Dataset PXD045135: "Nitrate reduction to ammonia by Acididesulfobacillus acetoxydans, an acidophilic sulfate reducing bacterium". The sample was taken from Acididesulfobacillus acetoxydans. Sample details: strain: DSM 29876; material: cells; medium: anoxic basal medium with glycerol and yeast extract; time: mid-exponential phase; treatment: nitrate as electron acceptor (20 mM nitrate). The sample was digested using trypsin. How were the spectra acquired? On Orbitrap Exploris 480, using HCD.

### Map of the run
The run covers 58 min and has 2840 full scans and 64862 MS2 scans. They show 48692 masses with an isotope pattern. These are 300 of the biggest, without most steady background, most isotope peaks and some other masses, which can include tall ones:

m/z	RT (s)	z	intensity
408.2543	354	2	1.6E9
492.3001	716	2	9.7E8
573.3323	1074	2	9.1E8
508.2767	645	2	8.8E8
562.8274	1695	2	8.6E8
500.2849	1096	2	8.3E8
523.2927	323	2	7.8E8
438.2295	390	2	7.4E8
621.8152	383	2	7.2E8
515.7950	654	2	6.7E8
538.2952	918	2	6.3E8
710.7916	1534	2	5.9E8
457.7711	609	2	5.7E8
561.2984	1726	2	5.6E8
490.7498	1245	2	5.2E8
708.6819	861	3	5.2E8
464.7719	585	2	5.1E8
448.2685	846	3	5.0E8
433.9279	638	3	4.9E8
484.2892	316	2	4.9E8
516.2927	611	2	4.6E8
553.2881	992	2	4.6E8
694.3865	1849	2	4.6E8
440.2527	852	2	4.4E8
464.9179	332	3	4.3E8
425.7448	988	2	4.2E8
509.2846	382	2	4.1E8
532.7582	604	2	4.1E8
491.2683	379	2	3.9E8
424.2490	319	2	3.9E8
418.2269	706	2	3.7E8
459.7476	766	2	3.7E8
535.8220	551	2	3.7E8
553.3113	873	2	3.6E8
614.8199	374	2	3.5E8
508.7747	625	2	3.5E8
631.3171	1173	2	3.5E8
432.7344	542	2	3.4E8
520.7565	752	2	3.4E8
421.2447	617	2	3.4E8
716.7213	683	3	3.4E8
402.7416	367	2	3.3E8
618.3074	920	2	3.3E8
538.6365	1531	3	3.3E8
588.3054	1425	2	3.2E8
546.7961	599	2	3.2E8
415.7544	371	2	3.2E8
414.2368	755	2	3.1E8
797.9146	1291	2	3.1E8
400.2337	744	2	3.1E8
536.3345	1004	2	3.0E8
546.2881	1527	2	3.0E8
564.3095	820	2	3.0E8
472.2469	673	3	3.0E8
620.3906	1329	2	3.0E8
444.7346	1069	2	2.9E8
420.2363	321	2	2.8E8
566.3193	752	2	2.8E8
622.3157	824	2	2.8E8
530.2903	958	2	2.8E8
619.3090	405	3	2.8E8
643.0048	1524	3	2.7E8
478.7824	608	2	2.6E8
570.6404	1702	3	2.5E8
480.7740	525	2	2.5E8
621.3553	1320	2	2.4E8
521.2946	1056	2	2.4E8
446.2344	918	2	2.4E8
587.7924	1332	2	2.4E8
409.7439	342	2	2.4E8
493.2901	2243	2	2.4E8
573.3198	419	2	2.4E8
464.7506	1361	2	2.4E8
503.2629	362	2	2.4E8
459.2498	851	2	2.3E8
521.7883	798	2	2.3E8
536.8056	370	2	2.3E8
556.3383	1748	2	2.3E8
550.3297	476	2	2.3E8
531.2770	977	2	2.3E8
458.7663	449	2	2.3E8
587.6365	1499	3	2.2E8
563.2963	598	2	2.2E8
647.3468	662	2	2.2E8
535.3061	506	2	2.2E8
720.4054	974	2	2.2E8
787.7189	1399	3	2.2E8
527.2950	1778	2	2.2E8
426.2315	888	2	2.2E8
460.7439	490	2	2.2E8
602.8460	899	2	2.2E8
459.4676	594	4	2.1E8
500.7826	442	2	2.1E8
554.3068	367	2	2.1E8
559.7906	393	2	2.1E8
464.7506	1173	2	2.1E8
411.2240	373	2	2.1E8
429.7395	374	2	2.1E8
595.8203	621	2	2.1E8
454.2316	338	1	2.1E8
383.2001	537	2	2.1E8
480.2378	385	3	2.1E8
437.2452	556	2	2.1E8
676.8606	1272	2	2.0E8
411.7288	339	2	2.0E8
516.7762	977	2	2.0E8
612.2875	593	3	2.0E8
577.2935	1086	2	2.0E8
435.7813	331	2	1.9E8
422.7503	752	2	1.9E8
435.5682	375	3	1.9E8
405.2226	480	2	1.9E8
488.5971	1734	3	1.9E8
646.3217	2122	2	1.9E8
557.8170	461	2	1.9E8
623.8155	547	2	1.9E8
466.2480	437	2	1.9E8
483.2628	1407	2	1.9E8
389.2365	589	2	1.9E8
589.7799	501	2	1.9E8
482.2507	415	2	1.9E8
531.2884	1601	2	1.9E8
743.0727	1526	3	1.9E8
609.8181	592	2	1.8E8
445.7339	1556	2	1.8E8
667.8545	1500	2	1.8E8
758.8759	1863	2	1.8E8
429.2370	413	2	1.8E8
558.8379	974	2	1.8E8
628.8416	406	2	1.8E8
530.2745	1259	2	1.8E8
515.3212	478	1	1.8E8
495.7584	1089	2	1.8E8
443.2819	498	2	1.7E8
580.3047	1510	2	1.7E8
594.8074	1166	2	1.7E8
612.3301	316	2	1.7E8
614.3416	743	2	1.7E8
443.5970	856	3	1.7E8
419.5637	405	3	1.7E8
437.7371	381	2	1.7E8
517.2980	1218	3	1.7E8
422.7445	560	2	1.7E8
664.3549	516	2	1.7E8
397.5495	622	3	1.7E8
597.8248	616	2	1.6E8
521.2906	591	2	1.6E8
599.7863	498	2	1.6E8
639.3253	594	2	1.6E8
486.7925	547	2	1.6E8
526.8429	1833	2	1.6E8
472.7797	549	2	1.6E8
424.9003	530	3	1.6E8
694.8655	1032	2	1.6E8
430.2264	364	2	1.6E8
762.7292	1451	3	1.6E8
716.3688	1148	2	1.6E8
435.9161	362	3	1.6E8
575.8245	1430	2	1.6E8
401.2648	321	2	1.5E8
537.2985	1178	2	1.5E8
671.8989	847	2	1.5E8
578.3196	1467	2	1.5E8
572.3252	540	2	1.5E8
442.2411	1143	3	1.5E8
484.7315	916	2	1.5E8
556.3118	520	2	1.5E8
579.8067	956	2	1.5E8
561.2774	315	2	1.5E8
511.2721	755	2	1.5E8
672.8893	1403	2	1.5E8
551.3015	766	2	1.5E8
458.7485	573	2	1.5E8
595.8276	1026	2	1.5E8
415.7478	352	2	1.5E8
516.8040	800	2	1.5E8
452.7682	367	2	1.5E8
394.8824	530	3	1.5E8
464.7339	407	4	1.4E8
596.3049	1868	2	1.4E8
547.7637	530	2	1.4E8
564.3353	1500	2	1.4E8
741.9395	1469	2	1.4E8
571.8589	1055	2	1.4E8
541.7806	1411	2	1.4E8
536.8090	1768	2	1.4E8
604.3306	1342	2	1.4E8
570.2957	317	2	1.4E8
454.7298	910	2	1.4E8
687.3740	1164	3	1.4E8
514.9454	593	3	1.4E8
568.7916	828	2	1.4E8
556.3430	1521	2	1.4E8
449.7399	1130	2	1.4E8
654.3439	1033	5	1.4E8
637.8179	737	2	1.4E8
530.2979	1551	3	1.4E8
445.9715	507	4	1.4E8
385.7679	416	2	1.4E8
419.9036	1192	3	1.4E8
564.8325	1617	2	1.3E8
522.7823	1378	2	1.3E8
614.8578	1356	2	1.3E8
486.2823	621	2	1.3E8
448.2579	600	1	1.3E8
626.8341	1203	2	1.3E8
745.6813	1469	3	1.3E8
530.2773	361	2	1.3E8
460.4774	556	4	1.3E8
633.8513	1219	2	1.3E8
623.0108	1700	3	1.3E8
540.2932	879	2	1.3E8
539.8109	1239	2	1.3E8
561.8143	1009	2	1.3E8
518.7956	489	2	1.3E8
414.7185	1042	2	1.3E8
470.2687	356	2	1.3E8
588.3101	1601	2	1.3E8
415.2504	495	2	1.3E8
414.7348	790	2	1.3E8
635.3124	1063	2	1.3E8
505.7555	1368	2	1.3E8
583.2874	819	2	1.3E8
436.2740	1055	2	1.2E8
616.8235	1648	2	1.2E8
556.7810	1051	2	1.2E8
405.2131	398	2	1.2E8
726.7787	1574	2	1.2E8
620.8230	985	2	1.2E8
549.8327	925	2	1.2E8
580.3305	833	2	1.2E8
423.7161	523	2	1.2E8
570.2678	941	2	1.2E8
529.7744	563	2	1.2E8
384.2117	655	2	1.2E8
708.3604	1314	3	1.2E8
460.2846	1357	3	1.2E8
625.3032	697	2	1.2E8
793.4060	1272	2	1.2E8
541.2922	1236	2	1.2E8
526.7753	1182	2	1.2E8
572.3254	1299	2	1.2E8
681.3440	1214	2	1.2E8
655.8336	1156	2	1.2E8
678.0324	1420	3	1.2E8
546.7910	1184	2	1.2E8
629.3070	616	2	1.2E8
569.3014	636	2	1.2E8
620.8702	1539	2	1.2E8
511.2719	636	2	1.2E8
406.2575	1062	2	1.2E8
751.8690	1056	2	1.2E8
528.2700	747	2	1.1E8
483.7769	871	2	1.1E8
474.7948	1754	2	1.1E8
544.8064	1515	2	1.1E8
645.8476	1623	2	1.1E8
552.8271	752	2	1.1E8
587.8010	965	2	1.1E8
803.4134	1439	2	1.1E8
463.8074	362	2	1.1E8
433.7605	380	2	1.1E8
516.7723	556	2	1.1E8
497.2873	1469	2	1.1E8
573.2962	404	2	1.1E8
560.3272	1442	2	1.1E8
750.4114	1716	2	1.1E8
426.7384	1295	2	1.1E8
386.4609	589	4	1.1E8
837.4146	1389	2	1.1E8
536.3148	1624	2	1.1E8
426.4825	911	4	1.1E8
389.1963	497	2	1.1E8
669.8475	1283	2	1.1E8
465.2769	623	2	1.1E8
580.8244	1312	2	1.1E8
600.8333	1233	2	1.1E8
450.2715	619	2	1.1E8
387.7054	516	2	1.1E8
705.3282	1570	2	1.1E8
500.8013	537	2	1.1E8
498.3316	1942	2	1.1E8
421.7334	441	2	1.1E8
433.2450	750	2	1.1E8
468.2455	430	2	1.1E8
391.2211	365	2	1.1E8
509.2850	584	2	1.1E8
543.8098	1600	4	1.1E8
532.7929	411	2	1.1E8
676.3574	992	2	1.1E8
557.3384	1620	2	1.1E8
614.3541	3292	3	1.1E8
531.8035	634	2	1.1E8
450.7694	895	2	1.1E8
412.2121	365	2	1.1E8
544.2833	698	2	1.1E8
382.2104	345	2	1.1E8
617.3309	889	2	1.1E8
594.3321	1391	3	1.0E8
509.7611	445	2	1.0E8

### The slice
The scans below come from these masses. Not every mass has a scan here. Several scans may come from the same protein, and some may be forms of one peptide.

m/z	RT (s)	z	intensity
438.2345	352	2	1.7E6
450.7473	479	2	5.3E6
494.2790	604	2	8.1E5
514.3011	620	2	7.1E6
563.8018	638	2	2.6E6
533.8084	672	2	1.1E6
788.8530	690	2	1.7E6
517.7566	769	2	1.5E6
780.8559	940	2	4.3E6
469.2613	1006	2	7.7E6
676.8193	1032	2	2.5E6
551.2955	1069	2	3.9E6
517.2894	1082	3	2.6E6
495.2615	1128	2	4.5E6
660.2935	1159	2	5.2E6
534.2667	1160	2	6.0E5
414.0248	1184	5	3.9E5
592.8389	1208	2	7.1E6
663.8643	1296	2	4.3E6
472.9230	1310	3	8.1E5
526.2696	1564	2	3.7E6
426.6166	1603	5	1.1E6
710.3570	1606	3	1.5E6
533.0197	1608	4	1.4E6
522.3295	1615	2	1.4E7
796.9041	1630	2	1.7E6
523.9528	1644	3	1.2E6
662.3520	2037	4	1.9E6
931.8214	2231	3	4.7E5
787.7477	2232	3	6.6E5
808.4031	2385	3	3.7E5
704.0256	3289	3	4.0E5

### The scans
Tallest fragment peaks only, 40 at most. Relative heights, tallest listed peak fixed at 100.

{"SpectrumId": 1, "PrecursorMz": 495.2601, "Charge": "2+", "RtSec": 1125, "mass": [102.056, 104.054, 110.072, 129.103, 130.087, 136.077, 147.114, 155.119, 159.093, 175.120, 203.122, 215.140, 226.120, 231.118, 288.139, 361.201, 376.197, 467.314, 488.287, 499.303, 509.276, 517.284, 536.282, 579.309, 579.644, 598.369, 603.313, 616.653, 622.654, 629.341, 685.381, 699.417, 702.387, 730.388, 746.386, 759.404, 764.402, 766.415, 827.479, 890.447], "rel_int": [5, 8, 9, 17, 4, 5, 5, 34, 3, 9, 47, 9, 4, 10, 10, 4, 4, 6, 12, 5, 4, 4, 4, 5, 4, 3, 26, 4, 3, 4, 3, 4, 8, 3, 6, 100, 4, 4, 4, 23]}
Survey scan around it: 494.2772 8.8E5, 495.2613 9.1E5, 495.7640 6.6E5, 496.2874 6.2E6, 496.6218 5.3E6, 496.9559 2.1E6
Matched peaks: 102.06: immonium E, 104.05: immonium M, 175.12: y1, 203.12: a2, 231.12: b2, 288.14: b3, 488.29: y4, 603.31: y5, 702.39: y6, 759.40: y7, 890.45: y8
Possible peptides:
#1 VMGVDEALR	almost certain

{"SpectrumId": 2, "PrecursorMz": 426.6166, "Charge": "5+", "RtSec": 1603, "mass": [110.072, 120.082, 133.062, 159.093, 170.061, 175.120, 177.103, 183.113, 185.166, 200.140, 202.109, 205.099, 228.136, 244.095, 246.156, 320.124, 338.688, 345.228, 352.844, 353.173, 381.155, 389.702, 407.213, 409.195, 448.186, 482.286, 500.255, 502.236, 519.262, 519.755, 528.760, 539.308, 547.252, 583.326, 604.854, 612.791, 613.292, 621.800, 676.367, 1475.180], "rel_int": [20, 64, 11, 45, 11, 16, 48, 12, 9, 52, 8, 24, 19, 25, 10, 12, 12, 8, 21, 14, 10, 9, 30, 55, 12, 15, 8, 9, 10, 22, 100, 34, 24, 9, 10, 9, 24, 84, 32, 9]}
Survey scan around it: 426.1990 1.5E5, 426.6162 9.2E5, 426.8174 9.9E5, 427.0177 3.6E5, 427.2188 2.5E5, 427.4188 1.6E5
Matched peaks: 110.07: immonium H, 120.08: immonium F, 159.09: immonium W, 175.12: y1, 177.10: a2, 200.14: internal QV-CO, 205.10: b2, 228.14: internal QV, 244.10: internal DQ, 246.16: y2, 320.12: b3, 338.69: y6++, 345.23: y3, 352.84: y10+++, 381.16: internal GADH, 407.21: y7++, 448.19: b4, 482.29: y4, 500.26: y9++, 519.26: a5, 519.76: y10-H2O++, 528.76: y10++, 539.31: y5, 547.25: b5, 612.79: y11-H2O++, 613.29: y11-NH3++, 621.80: y11++, 676.37: y6
Possible peptides:
#1 GFDQVINIWGADHHGHVAR	almost certain

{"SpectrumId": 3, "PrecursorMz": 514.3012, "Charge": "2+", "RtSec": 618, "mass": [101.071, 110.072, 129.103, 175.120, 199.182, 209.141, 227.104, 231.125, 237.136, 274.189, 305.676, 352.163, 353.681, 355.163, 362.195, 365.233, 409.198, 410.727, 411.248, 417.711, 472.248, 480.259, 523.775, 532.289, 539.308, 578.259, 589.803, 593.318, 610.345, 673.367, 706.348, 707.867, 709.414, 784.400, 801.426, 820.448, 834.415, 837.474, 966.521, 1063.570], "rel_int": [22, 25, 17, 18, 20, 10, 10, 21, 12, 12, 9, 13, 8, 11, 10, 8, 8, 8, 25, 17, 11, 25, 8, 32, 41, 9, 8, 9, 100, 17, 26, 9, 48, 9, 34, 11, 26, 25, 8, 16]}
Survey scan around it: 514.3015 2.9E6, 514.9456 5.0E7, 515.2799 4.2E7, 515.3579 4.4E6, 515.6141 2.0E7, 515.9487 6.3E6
Matched peaks: 101.07: immonium Q, 175.12: y1, 199.18: a2, 274.19: y2, 673.37: y6, 784.40: y7-NH3, 801.43: y7
Possible peptides:
#1 LIQNGEVVR	highly likely
Further peaks fit a co-eluting peptide: KHVDPEQVAQHVR, charge 3, m/z 514.95; its peaks: 411.25: y3, 480.26: b4, 539.31: y4, 610.35: y5, 706.35: b6, 709.41: y6, 834.42: b7, 837.47: y7, 1063.57: y9

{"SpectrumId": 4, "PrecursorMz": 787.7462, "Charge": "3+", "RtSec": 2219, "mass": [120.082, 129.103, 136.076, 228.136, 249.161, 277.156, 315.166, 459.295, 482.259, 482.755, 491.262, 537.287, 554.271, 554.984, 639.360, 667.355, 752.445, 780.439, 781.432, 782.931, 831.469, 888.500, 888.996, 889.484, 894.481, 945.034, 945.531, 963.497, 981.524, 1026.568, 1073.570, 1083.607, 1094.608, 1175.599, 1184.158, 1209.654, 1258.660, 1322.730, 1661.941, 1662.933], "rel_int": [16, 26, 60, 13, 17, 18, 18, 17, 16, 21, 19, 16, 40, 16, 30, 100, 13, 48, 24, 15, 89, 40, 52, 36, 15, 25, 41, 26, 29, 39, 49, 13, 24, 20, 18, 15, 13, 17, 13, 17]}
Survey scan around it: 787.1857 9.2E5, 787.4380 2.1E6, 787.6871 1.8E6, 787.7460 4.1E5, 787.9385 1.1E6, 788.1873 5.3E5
Matched peaks: 120.08: immonium F, 537.29: y9++, 889.48: y7, 1073.57: y9
Possible peptides:
#1 AKTQGELNFGELPSFVLEEPR	about even
Further peaks fit a co-eluting peptide: GREPNIINSLYLNPLELEEHNLKLQAK, charge 4, m/z 787.19; its peaks: 459.30: y4, 554.27: b5, 667.36: b6, 780.44: b7, 894.48: b8, 1209.65: y10

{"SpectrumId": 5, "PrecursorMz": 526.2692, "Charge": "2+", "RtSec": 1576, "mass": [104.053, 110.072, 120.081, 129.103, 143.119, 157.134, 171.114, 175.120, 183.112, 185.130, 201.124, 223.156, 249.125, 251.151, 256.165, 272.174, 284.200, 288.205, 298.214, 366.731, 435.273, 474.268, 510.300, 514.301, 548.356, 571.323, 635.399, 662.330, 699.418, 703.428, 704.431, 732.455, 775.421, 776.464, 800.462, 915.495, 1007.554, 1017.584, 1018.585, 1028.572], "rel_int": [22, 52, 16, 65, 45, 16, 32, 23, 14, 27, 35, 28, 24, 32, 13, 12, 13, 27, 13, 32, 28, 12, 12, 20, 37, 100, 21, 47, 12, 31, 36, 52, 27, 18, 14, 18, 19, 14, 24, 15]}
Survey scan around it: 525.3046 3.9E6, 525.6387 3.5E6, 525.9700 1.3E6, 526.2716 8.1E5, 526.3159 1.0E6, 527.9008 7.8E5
Matched peaks: 104.05: immonium M, 120.08: immonium F, 175.12: y1, 249.13: a2, 474.27: y4, 662.33: y6, 775.42: y7
Possible peptides:
#1 EFLGMVEAR	almost certain
Further peaks fit a co-eluting peptide: HLALILDTKGPEIR, charge 3, m/z 525.98; its peaks: 251.15: b2, 288.21: y2, 435.27: b4, 514.30: y4, 548.36: b5, 571.32: y5, 699.42: y6, 776.46: b7, 800.46: y7, 915.50: y8, 1028.57: y9

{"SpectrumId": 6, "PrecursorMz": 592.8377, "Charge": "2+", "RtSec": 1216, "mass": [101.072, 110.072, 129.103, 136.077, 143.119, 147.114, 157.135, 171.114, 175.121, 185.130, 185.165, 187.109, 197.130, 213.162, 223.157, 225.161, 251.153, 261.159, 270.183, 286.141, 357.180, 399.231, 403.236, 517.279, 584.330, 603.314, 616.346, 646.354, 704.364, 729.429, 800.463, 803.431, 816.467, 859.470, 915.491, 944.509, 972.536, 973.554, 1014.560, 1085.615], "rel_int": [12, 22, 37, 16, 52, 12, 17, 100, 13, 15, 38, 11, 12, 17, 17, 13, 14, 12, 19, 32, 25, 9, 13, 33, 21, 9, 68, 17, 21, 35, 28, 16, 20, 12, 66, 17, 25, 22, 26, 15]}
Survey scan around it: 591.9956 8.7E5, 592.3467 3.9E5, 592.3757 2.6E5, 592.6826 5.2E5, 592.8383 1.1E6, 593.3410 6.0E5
Matched peaks: 129.10: y1-H2O, 143.12: a2, 147.11: y1, 157.14: internal AI-CO, 171.11: b2, 185.13: internal AI, 185.17: internal IV-CO, 213.16: internal IV, 261.16: y2, 270.18: b3, 286.14: internal AVD, 357.18: internal AVDA, 403.24: y4, 517.28: y5, 584.33: precursor-NH3++, 616.35: y6, 729.43: y7, 800.46: y8, 915.49: y9, 1014.56: y10, 1085.62: y11
Possible peptides:
#1 VAVDAIVNAANK	almost certain

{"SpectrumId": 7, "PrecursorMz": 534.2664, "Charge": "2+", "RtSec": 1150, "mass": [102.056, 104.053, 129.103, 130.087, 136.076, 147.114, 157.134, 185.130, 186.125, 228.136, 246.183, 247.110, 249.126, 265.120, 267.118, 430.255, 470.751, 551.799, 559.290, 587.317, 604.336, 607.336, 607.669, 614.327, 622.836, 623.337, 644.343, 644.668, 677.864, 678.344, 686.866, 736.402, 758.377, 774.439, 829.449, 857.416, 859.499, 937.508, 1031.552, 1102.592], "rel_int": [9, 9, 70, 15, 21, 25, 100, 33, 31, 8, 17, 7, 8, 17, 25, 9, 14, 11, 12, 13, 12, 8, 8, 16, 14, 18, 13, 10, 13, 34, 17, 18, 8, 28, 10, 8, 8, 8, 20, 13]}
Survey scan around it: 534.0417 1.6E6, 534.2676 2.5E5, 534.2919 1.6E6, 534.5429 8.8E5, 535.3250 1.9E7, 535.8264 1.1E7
Matched peaks: 102.06: a1, 104.05: immonium M, 249.13: a2, 614.33: y6-CH4SO, 758.38: b7-CH4SO
Possible peptides:
#1 EFLGM(ox)VEAR	about even

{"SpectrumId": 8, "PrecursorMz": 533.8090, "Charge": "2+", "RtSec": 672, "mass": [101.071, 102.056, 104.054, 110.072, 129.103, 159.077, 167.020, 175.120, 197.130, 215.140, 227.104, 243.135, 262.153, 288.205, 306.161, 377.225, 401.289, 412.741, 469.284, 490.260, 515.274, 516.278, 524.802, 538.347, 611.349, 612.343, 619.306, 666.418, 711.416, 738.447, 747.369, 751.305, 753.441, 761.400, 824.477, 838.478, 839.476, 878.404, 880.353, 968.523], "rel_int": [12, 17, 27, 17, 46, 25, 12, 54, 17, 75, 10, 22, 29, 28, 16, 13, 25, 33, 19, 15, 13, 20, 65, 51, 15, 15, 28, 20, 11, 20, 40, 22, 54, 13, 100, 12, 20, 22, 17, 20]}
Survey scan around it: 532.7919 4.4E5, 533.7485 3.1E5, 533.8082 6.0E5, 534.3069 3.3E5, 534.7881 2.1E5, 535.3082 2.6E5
Matched peaks: 101.07: immonium Q, 102.06: a1, 110.07: immonium H, 159.08: internal AS, 175.12: y1, 215.14: a2, 243.14: b2, 288.21: y2, 377.23: y6++, 401.29: y3, 412.74: y7++, 469.28: y8++, 524.80: precursor-H2O++, 538.35: y4, 753.44: y6, 761.40: b7-H2O, 824.48: y7
Possible peptides:
#1 ELASQHLIR	almost certain

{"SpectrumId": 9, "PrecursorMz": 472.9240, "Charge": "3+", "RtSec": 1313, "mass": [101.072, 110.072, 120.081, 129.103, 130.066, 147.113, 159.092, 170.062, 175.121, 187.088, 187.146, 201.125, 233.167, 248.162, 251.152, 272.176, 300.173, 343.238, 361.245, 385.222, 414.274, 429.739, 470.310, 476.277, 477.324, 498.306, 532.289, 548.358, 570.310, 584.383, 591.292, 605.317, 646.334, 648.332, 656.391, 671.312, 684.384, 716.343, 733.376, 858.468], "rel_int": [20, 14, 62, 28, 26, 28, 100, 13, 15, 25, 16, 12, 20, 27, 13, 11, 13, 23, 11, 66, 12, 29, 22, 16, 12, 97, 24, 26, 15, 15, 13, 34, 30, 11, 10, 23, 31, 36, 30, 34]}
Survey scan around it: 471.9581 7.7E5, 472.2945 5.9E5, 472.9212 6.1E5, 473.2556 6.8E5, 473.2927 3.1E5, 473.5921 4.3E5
Matched peaks: 101.07: immonium Q, 129.10: y1-H2O, 147.11: y1, 159.09: immonium W, 248.16: y2, 272.18: internal IW-CO, 300.17: internal IW, 343.24: y3-H2O, 361.25: y3, 385.22: b3, 470.31: a4, 476.28: y4, 498.31: b4, 605.32: y5, 656.39: a5, 684.38: b5, 716.34: y6-NH3, 733.38: y6
Possible peptides:
#1 RVEIWQEDITK	almost certain
Further peaks fit a co-eluting peptide: HLIIAAGGTGLAPVK, charge 3, m/z 473.29; its peaks: 251.15: b2, 414.27: y4, 477.32: b4, 548.36: b5, 584.38: y6

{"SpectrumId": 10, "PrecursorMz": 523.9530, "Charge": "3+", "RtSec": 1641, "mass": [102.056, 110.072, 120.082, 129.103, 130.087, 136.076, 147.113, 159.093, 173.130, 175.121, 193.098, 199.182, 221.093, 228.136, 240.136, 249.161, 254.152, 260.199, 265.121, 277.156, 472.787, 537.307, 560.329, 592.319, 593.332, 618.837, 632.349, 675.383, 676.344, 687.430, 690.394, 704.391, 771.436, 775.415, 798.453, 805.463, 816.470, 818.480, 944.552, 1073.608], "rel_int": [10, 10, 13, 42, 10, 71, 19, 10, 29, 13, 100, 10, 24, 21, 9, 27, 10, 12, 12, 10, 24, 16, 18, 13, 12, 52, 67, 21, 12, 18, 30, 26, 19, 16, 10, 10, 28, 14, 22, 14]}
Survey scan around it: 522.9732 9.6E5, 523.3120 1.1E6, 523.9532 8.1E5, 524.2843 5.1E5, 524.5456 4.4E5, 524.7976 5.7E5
Matched peaks: 102.06: immonium E, 129.10: y1-H2O, 130.09: y1-NH3, 136.08: immonium Y, 147.11: y1, 159.09: immonium W, 193.10: a2, 221.09: b2, 249.16: internal YI-CO, 260.20: y2, 277.16: internal YI, 472.79: y8++, 537.31: y9++, 618.84: y10++, 675.38: y11++, 687.43: y6, 798.45: y7-H2O, 816.47: y7, 944.55: y8, 1073.61: y9
Possible peptides:
#1 GYIYEKEGALWLK	almost certain

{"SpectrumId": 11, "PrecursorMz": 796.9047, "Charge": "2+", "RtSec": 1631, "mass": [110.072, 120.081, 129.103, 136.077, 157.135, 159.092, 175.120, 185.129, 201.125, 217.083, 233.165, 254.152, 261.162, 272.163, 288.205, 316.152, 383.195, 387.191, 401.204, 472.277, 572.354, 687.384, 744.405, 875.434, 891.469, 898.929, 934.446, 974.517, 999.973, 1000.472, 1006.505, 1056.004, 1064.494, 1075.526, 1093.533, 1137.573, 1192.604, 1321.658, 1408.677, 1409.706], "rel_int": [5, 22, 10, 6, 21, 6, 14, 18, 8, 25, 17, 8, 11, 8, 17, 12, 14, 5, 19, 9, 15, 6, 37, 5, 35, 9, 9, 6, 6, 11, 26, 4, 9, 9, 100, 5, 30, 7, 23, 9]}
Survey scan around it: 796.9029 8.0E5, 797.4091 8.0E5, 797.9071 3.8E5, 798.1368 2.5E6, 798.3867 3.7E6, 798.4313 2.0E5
Matched peaks: 120.08: immonium F, 157.14: a2, 175.12: y1, 185.13: b2, 201.13: internal LS, 217.08: internal SE, 254.15: b3-H2O, 272.16: b3, 288.21: y2, 316.15: internal SEV, 383.20: b4-H2O, 401.20: b4, 572.35: y5, 687.38: y6, 744.41: y7, 891.47: y8, 1006.51: y9, 1075.53: y10-H2O, 1093.53: y10, 1192.60: y11, 1321.66: y12, 1408.68: y13
Possible peptides:
#1 ALSEVSDFGDNAVLR	almost certain

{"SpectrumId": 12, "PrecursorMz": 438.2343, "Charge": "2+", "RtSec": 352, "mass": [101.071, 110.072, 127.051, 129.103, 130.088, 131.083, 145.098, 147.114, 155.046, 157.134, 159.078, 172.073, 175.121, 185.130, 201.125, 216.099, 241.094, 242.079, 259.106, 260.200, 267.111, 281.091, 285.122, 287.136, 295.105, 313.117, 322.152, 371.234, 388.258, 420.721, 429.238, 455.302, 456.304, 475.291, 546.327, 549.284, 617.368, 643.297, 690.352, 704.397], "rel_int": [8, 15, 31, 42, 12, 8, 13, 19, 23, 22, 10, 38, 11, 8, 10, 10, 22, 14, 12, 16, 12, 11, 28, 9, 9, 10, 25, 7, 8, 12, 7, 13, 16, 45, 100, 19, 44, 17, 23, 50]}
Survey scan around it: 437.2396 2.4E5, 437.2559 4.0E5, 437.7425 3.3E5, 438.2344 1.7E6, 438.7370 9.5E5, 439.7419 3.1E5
Matched peaks: 101.07: immonium Q, 129.10: y1-H2O, 130.09: y1-NH3, 131.08: internal SA-CO, 147.11: y1, 155.05: b2-NH3, 159.08: internal SA, 172.07: b2, 216.10: internal SQ, 241.09: b3-H2O, 242.08: b3-NH3, 259.11: b3, 260.20: y2, 287.14: internal ASQ, 313.12: b4-NH3, 371.23: y3-NH3, 388.26: y3, 475.29: y4, 546.33: y5, 617.37: y6, 704.40: y7
Possible peptides:
#1 GNSAASQLK	almost certain

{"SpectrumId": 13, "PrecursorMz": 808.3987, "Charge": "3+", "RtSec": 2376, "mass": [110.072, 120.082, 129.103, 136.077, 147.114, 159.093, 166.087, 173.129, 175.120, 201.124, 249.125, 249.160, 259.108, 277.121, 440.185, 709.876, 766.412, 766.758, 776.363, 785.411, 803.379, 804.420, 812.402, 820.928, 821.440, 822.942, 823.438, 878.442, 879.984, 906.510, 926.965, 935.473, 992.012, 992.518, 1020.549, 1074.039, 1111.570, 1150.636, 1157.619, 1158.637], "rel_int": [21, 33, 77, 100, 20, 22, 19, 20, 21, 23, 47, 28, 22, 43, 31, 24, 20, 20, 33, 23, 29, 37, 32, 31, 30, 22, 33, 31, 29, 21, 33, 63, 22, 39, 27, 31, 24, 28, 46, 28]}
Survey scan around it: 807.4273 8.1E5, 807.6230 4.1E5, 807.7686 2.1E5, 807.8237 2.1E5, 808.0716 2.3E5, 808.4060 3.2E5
Matched peaks: 110.07: immonium H, 120.08: immonium F, 136.08: immonium Y, 173.13: internal LS-CO, 175.12: y1, 201.12: internal LS, 249.13: a2, 259.11: b2-H2O, 277.12: b2, 440.19: b3, 785.41: y14++, 812.40: y15-NH3++, 820.93: y15++, 878.44: y16++, 906.51: y8, 926.97: y17-NH3++, 935.47: y17++, 992.01: y18++, 992.52: y18++ 13C, 1020.55: y9, 1157.62: y10
Possible peptides:
#1 EFYINDAGNQIHNFALSLEAR at M+1	more likely than not
#2 EFYIN(deam)DAGNQIHNFALSLEAR	less likely
The extra dalton could be deamidation or an isotope peak.

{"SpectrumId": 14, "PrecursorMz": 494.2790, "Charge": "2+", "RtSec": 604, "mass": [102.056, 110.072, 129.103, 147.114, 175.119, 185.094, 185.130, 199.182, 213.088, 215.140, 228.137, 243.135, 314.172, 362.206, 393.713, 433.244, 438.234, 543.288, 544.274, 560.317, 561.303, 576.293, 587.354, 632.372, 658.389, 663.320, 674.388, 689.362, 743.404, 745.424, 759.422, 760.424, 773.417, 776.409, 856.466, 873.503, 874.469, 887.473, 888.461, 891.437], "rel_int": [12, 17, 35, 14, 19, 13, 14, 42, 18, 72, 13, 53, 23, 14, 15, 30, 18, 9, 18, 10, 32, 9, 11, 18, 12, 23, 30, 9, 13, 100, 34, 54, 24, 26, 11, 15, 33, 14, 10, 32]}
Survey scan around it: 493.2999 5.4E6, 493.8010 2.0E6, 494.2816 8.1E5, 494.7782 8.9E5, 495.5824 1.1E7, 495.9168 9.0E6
Matched peaks: 102.06: immonium E, 129.10: y1-H2O, 147.11: y1, 185.13: internal AL, 215.14: a2, 243.14: b2, 314.17: b3, 362.21: y4, 433.24: y5, 543.29: y6-H2O, 544.27: y6-NH3, 561.30: y6, 674.39: y7, 745.42: y8, 856.47: y9-H2O, 874.47: y9
Possible peptides:
#1 LEALQAGSAK	almost certain

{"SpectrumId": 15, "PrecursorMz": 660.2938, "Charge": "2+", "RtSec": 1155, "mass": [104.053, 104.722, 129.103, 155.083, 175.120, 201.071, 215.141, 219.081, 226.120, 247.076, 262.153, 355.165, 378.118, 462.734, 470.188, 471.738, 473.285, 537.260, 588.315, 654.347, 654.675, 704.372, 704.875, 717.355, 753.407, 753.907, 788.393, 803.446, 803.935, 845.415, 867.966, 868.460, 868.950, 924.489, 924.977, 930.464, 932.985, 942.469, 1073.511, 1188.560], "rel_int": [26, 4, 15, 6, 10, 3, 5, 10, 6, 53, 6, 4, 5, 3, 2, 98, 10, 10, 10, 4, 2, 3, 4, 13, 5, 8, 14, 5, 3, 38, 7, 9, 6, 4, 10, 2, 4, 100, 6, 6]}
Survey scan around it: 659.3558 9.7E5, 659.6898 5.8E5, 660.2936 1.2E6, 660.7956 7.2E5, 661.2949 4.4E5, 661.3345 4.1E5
Matched peaks: 104.05: immonium M, 155.08: internal PG, 175.12: y1, 219.08: a2, 226.12: internal PGA, 247.08: b2, 355.17: internal PGAE, 378.12: b3, 462.73: y9-H2O++, 470.19: internal PGAED, 471.74: y9++, 473.29: y4, 537.26: y10++, 588.32: y5, 717.36: y6, 788.39: y7, 845.42: y8, 942.47: y9, 1073.51: y10
Possible peptides:
#1 MDMPGAEDNLAR	almost certain

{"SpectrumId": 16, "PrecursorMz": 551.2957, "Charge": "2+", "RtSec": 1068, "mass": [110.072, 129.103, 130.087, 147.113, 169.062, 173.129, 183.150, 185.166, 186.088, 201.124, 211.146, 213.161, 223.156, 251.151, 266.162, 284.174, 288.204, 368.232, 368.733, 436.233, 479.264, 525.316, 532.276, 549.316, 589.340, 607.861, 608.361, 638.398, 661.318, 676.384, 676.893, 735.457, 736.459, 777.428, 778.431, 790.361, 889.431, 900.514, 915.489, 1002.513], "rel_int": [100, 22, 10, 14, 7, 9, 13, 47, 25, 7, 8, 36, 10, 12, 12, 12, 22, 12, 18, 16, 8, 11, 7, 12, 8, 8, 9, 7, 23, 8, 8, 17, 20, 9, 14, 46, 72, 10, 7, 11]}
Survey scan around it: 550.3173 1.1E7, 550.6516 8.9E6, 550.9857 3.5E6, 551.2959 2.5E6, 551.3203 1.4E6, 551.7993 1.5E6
Matched peaks: 185.17: a2, 213.16: b2, 288.20: y2, 532.28: y4, 661.32: y5, 790.36: y6, 889.43: y7, 1002.51: y8
Possible peptides:
#1 VLVEEEDLR	almost certain
Further peaks fit a co-eluting peptide: ANLHILDHPLIQHK, charge 3, m/z 550.32; its peaks: 147.11: y1, 186.09: b2, 284.17: y2, 436.23: b4, 525.32: y4, 549.32: b5, 638.40: y5, 735.46: y6, 777.43: b7

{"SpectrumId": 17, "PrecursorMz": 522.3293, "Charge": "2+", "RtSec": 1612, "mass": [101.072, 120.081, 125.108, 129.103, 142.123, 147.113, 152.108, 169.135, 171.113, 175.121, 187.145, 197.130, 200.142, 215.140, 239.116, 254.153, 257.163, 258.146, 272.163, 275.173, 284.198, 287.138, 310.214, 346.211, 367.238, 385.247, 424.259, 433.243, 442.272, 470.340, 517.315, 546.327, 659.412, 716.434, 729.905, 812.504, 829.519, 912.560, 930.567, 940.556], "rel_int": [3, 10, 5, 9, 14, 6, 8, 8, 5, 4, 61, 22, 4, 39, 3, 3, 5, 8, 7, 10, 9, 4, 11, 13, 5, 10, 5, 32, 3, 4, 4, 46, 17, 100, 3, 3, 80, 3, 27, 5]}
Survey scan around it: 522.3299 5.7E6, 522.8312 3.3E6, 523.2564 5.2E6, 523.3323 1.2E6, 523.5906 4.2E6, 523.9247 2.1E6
Matched peaks: 101.07: immonium Q, 129.10: y1-H2O, 147.11: y1, 171.11: internal LG, 187.15: a2, 197.13: b2-H2O, 215.14: b2, 254.15: internal TLG-H2O, 257.16: y2-H2O, 258.15: y2-NH3, 272.16: internal TLG, 275.17: y2, 284.20: internal LGI, 287.14: internal SAQ, 310.21: b3-H2O, 346.21: y3, 367.24: b4-H2O, 385.25: b4, 433.24: y4, 546.33: y5, 659.41: y6, 716.43: y7, 829.52: y8, 912.56: y9-H2O, 930.57: y9
Possible peptides:
#1 LTLGILSAQK	almost certain

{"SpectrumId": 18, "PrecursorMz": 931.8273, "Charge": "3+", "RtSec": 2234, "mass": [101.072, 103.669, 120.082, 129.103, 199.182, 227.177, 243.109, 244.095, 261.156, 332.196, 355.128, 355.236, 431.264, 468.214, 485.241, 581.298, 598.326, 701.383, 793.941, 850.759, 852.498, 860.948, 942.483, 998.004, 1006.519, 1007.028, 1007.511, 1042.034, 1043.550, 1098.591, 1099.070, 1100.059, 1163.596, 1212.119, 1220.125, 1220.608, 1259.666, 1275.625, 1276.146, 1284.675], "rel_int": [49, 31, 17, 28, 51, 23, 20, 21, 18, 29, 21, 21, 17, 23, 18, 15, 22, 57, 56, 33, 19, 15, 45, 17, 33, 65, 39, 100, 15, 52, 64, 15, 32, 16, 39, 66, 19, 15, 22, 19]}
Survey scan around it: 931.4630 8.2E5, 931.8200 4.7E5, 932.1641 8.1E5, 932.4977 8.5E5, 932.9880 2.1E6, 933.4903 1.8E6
Matched peaks: 101.07: immonium Q, 120.08: immonium F, 129.10: y1-H2O, 199.18: a2, 227.18: b2, 261.16: y2, 332.20: y3, 355.24: b3, 431.26: y4, 485.24: internal IQNE, 581.30: b5-NH3, 598.33: b5, 860.95: y15++, 942.48: y16++, 998.00: y17-NH3++, 1006.52: y17++, 1007.03: y17++ 13C, 1042.03: y18++, 1098.59: y19++, 1220.13: y21++, 1259.67: y11, 1275.63: y22-NH3++
Possible peptides:
#1 LIQNELAQYNSFLAERPMMIVANK	highly likely

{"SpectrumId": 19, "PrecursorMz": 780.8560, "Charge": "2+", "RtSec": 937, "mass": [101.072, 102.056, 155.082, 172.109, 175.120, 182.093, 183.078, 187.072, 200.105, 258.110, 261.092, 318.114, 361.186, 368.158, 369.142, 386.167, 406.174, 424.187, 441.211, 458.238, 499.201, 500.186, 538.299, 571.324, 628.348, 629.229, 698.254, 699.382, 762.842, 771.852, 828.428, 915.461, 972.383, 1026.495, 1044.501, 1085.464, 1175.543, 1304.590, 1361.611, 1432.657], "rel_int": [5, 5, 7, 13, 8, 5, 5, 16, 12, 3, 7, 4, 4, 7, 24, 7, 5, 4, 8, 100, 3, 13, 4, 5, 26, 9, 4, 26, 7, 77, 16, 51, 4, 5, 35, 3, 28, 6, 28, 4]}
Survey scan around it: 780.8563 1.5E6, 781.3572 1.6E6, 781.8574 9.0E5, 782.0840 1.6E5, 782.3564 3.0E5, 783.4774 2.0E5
Matched peaks: 101.07: a1, 102.06: immonium E, 155.08: internal PG, 172.11: a2, 175.12: y1, 182.09: b2-H2O, 183.08: b2-NH3, 187.07: internal GE, 200.11: b2, 258.11: internal AGE, 261.09: internal EM, 318.11: internal GEM, 361.19: y3, 368.16: b4-H2O, 369.14: b4-NH3, 386.17: b4, 441.21: y4-NH3, 458.24: y4, 499.20: b5-H2O, 500.19: b5-NH3, 571.32: y5, 628.35: y6, 629.23: b6-NH3, 699.38: y7, 771.85: precursor-H2O++, 828.43: y8, 915.46: y9, 972.38: b10-H2O, 1026.50: y10-H2O, 1044.50: y10, 1085.46: b11-H2O, 1175.54: y11, 1304.59: y12, 1361.61: y13, 1432.66: y14
Possible peptides:
#1 QAGEMESEAGIPGER	almost certain

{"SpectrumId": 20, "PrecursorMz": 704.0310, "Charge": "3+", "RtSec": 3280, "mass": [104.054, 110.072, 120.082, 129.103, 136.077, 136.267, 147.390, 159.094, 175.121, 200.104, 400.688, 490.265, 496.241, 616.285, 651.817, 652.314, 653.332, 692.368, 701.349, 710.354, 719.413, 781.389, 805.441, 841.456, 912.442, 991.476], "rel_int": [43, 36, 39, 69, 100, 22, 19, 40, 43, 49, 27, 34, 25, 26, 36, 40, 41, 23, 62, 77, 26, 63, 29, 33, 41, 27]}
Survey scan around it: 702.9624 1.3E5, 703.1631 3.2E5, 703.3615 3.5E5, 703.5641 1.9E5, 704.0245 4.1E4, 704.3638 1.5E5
Matched peaks: 104.05: immonium M, 136.08: immonium Y, 175.12: y1, 200.10: b3, 490.27: y4, 653.33: y5, 710.35: y6, 781.39: y7, 912.44: y8
Possible peptides:
#1 GAALGDSLASLLEMAGYEVSR	highly likely

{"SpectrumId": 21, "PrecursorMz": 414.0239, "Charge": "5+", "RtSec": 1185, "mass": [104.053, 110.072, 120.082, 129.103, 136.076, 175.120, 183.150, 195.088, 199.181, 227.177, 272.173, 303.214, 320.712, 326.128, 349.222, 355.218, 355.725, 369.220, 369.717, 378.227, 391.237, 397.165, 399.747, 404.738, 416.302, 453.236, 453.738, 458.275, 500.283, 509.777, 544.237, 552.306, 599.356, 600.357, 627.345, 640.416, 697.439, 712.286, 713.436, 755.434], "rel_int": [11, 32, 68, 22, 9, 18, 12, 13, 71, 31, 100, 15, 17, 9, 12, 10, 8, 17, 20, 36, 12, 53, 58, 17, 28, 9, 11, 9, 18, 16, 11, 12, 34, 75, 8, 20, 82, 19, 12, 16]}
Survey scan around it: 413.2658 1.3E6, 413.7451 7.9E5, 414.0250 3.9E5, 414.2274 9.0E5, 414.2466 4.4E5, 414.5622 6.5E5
Matched peaks: 104.05: immonium M, 136.08: immonium Y, 175.12: y1, 199.18: a2, 227.18: b2, 453.24: y8++, 509.78: y9++
Possible peptides:
#1 LIDRDGSKYLSMDAGLRR	about even

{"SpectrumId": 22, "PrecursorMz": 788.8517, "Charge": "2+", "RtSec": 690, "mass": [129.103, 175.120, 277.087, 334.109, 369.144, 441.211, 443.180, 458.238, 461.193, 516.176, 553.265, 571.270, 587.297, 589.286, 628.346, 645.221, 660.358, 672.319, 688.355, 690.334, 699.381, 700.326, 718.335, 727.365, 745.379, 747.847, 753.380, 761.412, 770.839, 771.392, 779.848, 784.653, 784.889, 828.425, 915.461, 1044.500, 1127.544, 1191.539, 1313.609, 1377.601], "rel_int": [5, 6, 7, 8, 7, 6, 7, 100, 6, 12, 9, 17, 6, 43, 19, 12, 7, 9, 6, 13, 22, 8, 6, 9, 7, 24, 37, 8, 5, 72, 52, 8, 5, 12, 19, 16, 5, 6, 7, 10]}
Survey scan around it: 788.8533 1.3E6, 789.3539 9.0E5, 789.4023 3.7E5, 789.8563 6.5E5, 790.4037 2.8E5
Compared with scan 19, the neutral mass is about 15.99 Da heavier. Shared peaks include that scan's y1, y4, y6, y7, y8, y9 and y10. Shifted by that mass: scan 19's y11 to 1191.54, y13 to 1377.60.
Matched peaks: 175.12: y1, 277.09: internal EM(ox), 334.11: internal GEM(ox), 369.14: b4-NH3, 441.21: y4-NH3, 458.24: y4, 516.18: b5-NH3, 628.35: y6, 645.22: b6-NH3, 699.38: y7, 779.85: precursor-H2O++, 828.43: y8, 915.46: y9, 1044.50: y10, 1127.54: y11-CH4SO, 1191.54: y11, 1313.61: y13-CH4SO, 1377.60: y13
Possible peptides:
#1 QAGEM(ox)ESEAGIPGER	almost certain

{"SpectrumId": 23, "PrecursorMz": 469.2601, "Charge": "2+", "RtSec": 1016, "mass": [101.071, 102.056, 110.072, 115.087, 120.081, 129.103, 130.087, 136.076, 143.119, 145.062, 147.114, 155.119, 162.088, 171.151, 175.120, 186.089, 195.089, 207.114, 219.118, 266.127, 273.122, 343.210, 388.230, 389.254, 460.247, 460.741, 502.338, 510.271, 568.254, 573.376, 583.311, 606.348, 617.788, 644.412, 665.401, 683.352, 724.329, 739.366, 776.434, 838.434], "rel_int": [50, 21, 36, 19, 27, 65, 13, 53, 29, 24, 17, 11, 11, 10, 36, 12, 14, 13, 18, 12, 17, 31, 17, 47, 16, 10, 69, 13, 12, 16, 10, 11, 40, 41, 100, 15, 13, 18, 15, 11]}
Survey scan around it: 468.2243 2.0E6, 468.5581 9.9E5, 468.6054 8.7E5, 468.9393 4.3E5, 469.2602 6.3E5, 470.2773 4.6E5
Matched peaks: 101.07: immonium Q, 136.08: immonium Y, 145.06: b2, 175.12: y1, 273.12: b3, 388.23: y6-H2O++, 389.25: y3, 502.34: y4, 665.40: y5, 776.43: y6-NH3
Possible peptides:
#1 SGQYITLR	almost certain

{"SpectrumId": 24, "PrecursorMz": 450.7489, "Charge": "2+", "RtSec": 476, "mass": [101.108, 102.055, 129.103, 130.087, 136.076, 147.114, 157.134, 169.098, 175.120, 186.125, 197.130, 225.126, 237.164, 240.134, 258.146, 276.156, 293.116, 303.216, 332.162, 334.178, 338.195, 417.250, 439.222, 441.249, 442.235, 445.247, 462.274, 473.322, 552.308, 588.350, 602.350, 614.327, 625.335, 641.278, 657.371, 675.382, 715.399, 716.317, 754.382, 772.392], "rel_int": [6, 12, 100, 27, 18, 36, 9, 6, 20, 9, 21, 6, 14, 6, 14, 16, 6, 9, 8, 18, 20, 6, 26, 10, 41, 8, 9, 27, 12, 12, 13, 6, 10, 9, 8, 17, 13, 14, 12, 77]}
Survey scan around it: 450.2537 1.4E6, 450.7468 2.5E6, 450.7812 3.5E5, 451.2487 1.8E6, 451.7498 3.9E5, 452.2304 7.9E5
Matched peaks: 101.11: a1, 102.06: immonium E, 129.10: y1-H2O, 130.09: y1-NH3, 136.08: immonium Y, 147.11: y1, 169.10: b2-NH3, 186.13: b2, 258.15: y2-H2O, 276.16: y2, 293.12: internal YE, 332.16: b3-NH3, 334.18: internal GYI, 439.22: y3, 442.24: precursor-NH3++, 445.25: b4-NH3, 462.27: b4, 552.31: y4, 625.34: b5, 754.38: b6, 772.39: y6
Possible peptides:
#1 KGYIYEK	almost certain

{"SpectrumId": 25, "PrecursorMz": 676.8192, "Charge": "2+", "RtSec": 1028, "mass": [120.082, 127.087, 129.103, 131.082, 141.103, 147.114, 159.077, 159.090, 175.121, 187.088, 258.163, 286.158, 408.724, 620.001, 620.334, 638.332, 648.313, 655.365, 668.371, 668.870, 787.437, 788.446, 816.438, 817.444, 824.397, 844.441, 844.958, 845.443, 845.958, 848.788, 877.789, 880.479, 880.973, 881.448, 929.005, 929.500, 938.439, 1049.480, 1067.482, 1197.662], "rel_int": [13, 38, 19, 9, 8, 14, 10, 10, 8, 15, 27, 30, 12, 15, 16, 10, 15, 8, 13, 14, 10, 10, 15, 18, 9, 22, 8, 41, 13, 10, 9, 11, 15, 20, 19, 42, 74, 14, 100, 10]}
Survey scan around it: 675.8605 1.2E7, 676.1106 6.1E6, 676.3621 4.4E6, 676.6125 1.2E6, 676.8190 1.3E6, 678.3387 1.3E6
Matched peaks: 159.09: immonium W, 175.12: y1, 258.16: a2, 286.16: b2, 638.33: y5, 824.40: y7, 938.44: y9, 1049.48: y10-H2O, 1067.48: y10
Possible peptides:
#1 VWEGGGEYNVSR	highly likely

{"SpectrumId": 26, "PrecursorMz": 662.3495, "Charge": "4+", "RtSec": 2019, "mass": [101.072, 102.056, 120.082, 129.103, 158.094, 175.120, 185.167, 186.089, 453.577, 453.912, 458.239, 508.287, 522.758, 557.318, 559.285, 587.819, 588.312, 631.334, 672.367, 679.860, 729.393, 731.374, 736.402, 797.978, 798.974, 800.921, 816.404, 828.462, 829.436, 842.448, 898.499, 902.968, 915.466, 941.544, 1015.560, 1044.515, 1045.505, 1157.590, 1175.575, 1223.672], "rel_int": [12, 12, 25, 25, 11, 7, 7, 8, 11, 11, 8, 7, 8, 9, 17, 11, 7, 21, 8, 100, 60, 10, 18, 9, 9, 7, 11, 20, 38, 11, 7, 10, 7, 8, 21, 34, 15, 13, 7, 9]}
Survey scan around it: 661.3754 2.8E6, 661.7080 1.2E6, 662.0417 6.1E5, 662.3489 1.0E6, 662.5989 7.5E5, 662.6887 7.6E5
Matched peaks: 101.07: immonium Q, 102.06: immonium E, 120.08: immonium F, 158.09: y1-NH3, 175.12: y1, 186.09: internal QG, 453.58: y11+++, 453.91: y11+++ 13C, 557.32: y4, 587.82: y9++, 631.33: y10++, 679.86: y11++, 736.40: y12++, 800.92: y13++, 829.44: y14++, 842.45: b8, 902.97: y15++, 1157.59: y9-NH3, 1175.58: b11
Possible peptides:
#1 AKTQGELNFGELPSFVLEEPRER	highly likely

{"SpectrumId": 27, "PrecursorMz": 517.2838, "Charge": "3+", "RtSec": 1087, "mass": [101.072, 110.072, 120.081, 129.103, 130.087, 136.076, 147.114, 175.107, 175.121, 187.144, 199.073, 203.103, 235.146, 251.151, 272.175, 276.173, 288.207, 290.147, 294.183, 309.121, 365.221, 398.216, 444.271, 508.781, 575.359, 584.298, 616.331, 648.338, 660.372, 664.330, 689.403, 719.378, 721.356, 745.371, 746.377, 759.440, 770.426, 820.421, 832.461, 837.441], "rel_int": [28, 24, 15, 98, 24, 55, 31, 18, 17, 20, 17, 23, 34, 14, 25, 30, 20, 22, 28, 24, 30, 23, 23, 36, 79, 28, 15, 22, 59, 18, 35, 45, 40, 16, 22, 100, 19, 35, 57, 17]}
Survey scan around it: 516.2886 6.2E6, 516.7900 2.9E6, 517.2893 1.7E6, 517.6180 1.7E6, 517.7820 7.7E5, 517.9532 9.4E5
Matched peaks: 110.07: immonium H, 129.10: y1-H2O, 130.09: y1-NH3, 136.08: immonium Y, 147.11: y1, 235.15: a2, 398.22: y4, 584.30: y5, 770.43: b7, 820.42: y8-NH3, 837.44: y8
Possible peptides:
#1 YVIHTVGPVWHGGK	highly likely

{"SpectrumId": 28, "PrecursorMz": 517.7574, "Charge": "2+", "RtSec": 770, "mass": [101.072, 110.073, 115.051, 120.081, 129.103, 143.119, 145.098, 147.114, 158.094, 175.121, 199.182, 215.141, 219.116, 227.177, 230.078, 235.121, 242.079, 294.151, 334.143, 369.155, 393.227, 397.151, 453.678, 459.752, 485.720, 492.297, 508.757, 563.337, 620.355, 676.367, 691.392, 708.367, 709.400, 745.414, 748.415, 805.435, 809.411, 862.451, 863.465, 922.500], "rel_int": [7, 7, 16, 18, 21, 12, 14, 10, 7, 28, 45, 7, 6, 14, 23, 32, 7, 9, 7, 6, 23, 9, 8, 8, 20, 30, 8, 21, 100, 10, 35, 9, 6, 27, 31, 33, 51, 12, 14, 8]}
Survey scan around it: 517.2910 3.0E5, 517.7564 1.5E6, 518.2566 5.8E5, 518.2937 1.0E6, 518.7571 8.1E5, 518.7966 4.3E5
Matched peaks: 115.05: b2, 120.08: immonium F, 158.09: y1-NH3, 175.12: y1, 219.12: internal AF, 230.08: b3, 393.23: y3, 397.15: b6-H2O, 492.30: y4, 508.76: precursor-H2O++, 563.34: y5, 620.36: y6, 691.39: y7, 748.42: y8, 805.44: y9
Possible peptides:
#1 GGDGGAGAVAFR	almost certain

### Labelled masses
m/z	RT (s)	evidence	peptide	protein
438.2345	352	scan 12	GNSAASQLK	Carbohydrate kinase PfkB (A0A8S0WQG7)
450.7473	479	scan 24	KGYIYEK	argS
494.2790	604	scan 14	LEALQAGSAK	trpD
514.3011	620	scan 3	LIQNGEVVR	argS
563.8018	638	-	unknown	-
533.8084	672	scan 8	ELASQHLIR	mltG
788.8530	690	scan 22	QAGEM(ox)ESEAGIPGER	argS
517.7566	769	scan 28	GGDGGAGAVAFR	obg
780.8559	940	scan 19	QAGEMESEAGIPGER	argS
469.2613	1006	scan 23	SGQYITLR	argS
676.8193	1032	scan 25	VWEGGGEYNVSR	Carbohydrate kinase PfkB (A0A8S0WQG7)
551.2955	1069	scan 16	VLVEEEDLR	argS
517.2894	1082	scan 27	YVIHTVGPVWHGGK	Macro domain protein (A0A8S0Y1V8)
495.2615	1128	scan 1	VMGVDEALR	obg
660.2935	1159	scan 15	MDMPGAEDNLAR	obg
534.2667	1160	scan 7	EFLGM(ox)VEAR (uncertain)	HEPN (A0A8S0WDW1), if the peptide is right
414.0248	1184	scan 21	LIDRDGSKYLSMDAGLRR (uncertain)	argS, if the peptide is right
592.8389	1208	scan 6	VAVDAIVNAANK	Macro domain protein (A0A8S0Y1V8)
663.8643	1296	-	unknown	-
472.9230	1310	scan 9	RVEIWQEDITK	Macro domain protein (A0A8S0Y1V8)
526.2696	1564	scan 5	EFLGMVEAR	HEPN (A0A8S0WDW1)
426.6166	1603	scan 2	GFDQVINIWGADHHGHVAR	argS
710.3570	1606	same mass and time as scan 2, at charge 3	GFDQVINIWGADHHGHVAR	argS
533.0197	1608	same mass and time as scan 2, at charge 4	GFDQVINIWGADHHGHVAR	argS
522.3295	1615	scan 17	LTLGILSAQK	HEPN (A0A8S0WDW1)
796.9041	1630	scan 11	ALSEVSDFGDNAVLR	HEPN (A0A8S0WDW1)
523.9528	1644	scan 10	GYIYEKEGALWLK	argS
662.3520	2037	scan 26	AKTQGELNFGELPSFVLEEPRER	argS
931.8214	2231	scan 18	LIQNELAQYNSFLAERPMMIVANK	obg
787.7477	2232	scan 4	AKTQGELNFGELPSFVLEEPR (uncertain)	argS, if the peptide is right
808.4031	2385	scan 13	EFYINDAGNQIHNFALSLEAR at M+1 (uncertain)	argS
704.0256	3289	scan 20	GAALGDSLASLLEMAGYEVSR	argS

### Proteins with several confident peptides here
- Scans 1, 15, 18 and 28: 4 peptides of GTPase Obg (obg, A0A8S0X2Q7). These scans cover residues 12-23, 260-295 and 396-404 of its 425 residues.
- Scans 2, 3, 10, 13, 16, 19, 20, 22, 23, 24 and 26: 10 peptides of Arginine--tRNA ligase (argS, A0A8S0W6D8). These scans cover residues 22-44, 148-189, 285-298, 334-352, 377-385, 390-397, 453-467 and 524-532 of its 561 residues. Scans 4 and 21 may belong here too.
- Scans 5, 11 and 17: 3 peptides of HEPN (DEACI_0238, A0A8S0WDW1). These scans cover residues 4-13, 17-31 and 84-92 of its 133 residues. Scan 7 may belong here too.
- Scans 6, 9 and 27: 3 peptides of Macro domain protein (DEACI_0411, A0A8S0Y1V8). These scans cover residues 12-34 and 85-98 of its 183 residues.
- Scans 12 and 25: 2 peptides of Carbohydrate kinase PfkB (DEACI_3293, A0A8S0WQG7). These scans cover residues 41-52 and 126-134 of its 366 residues.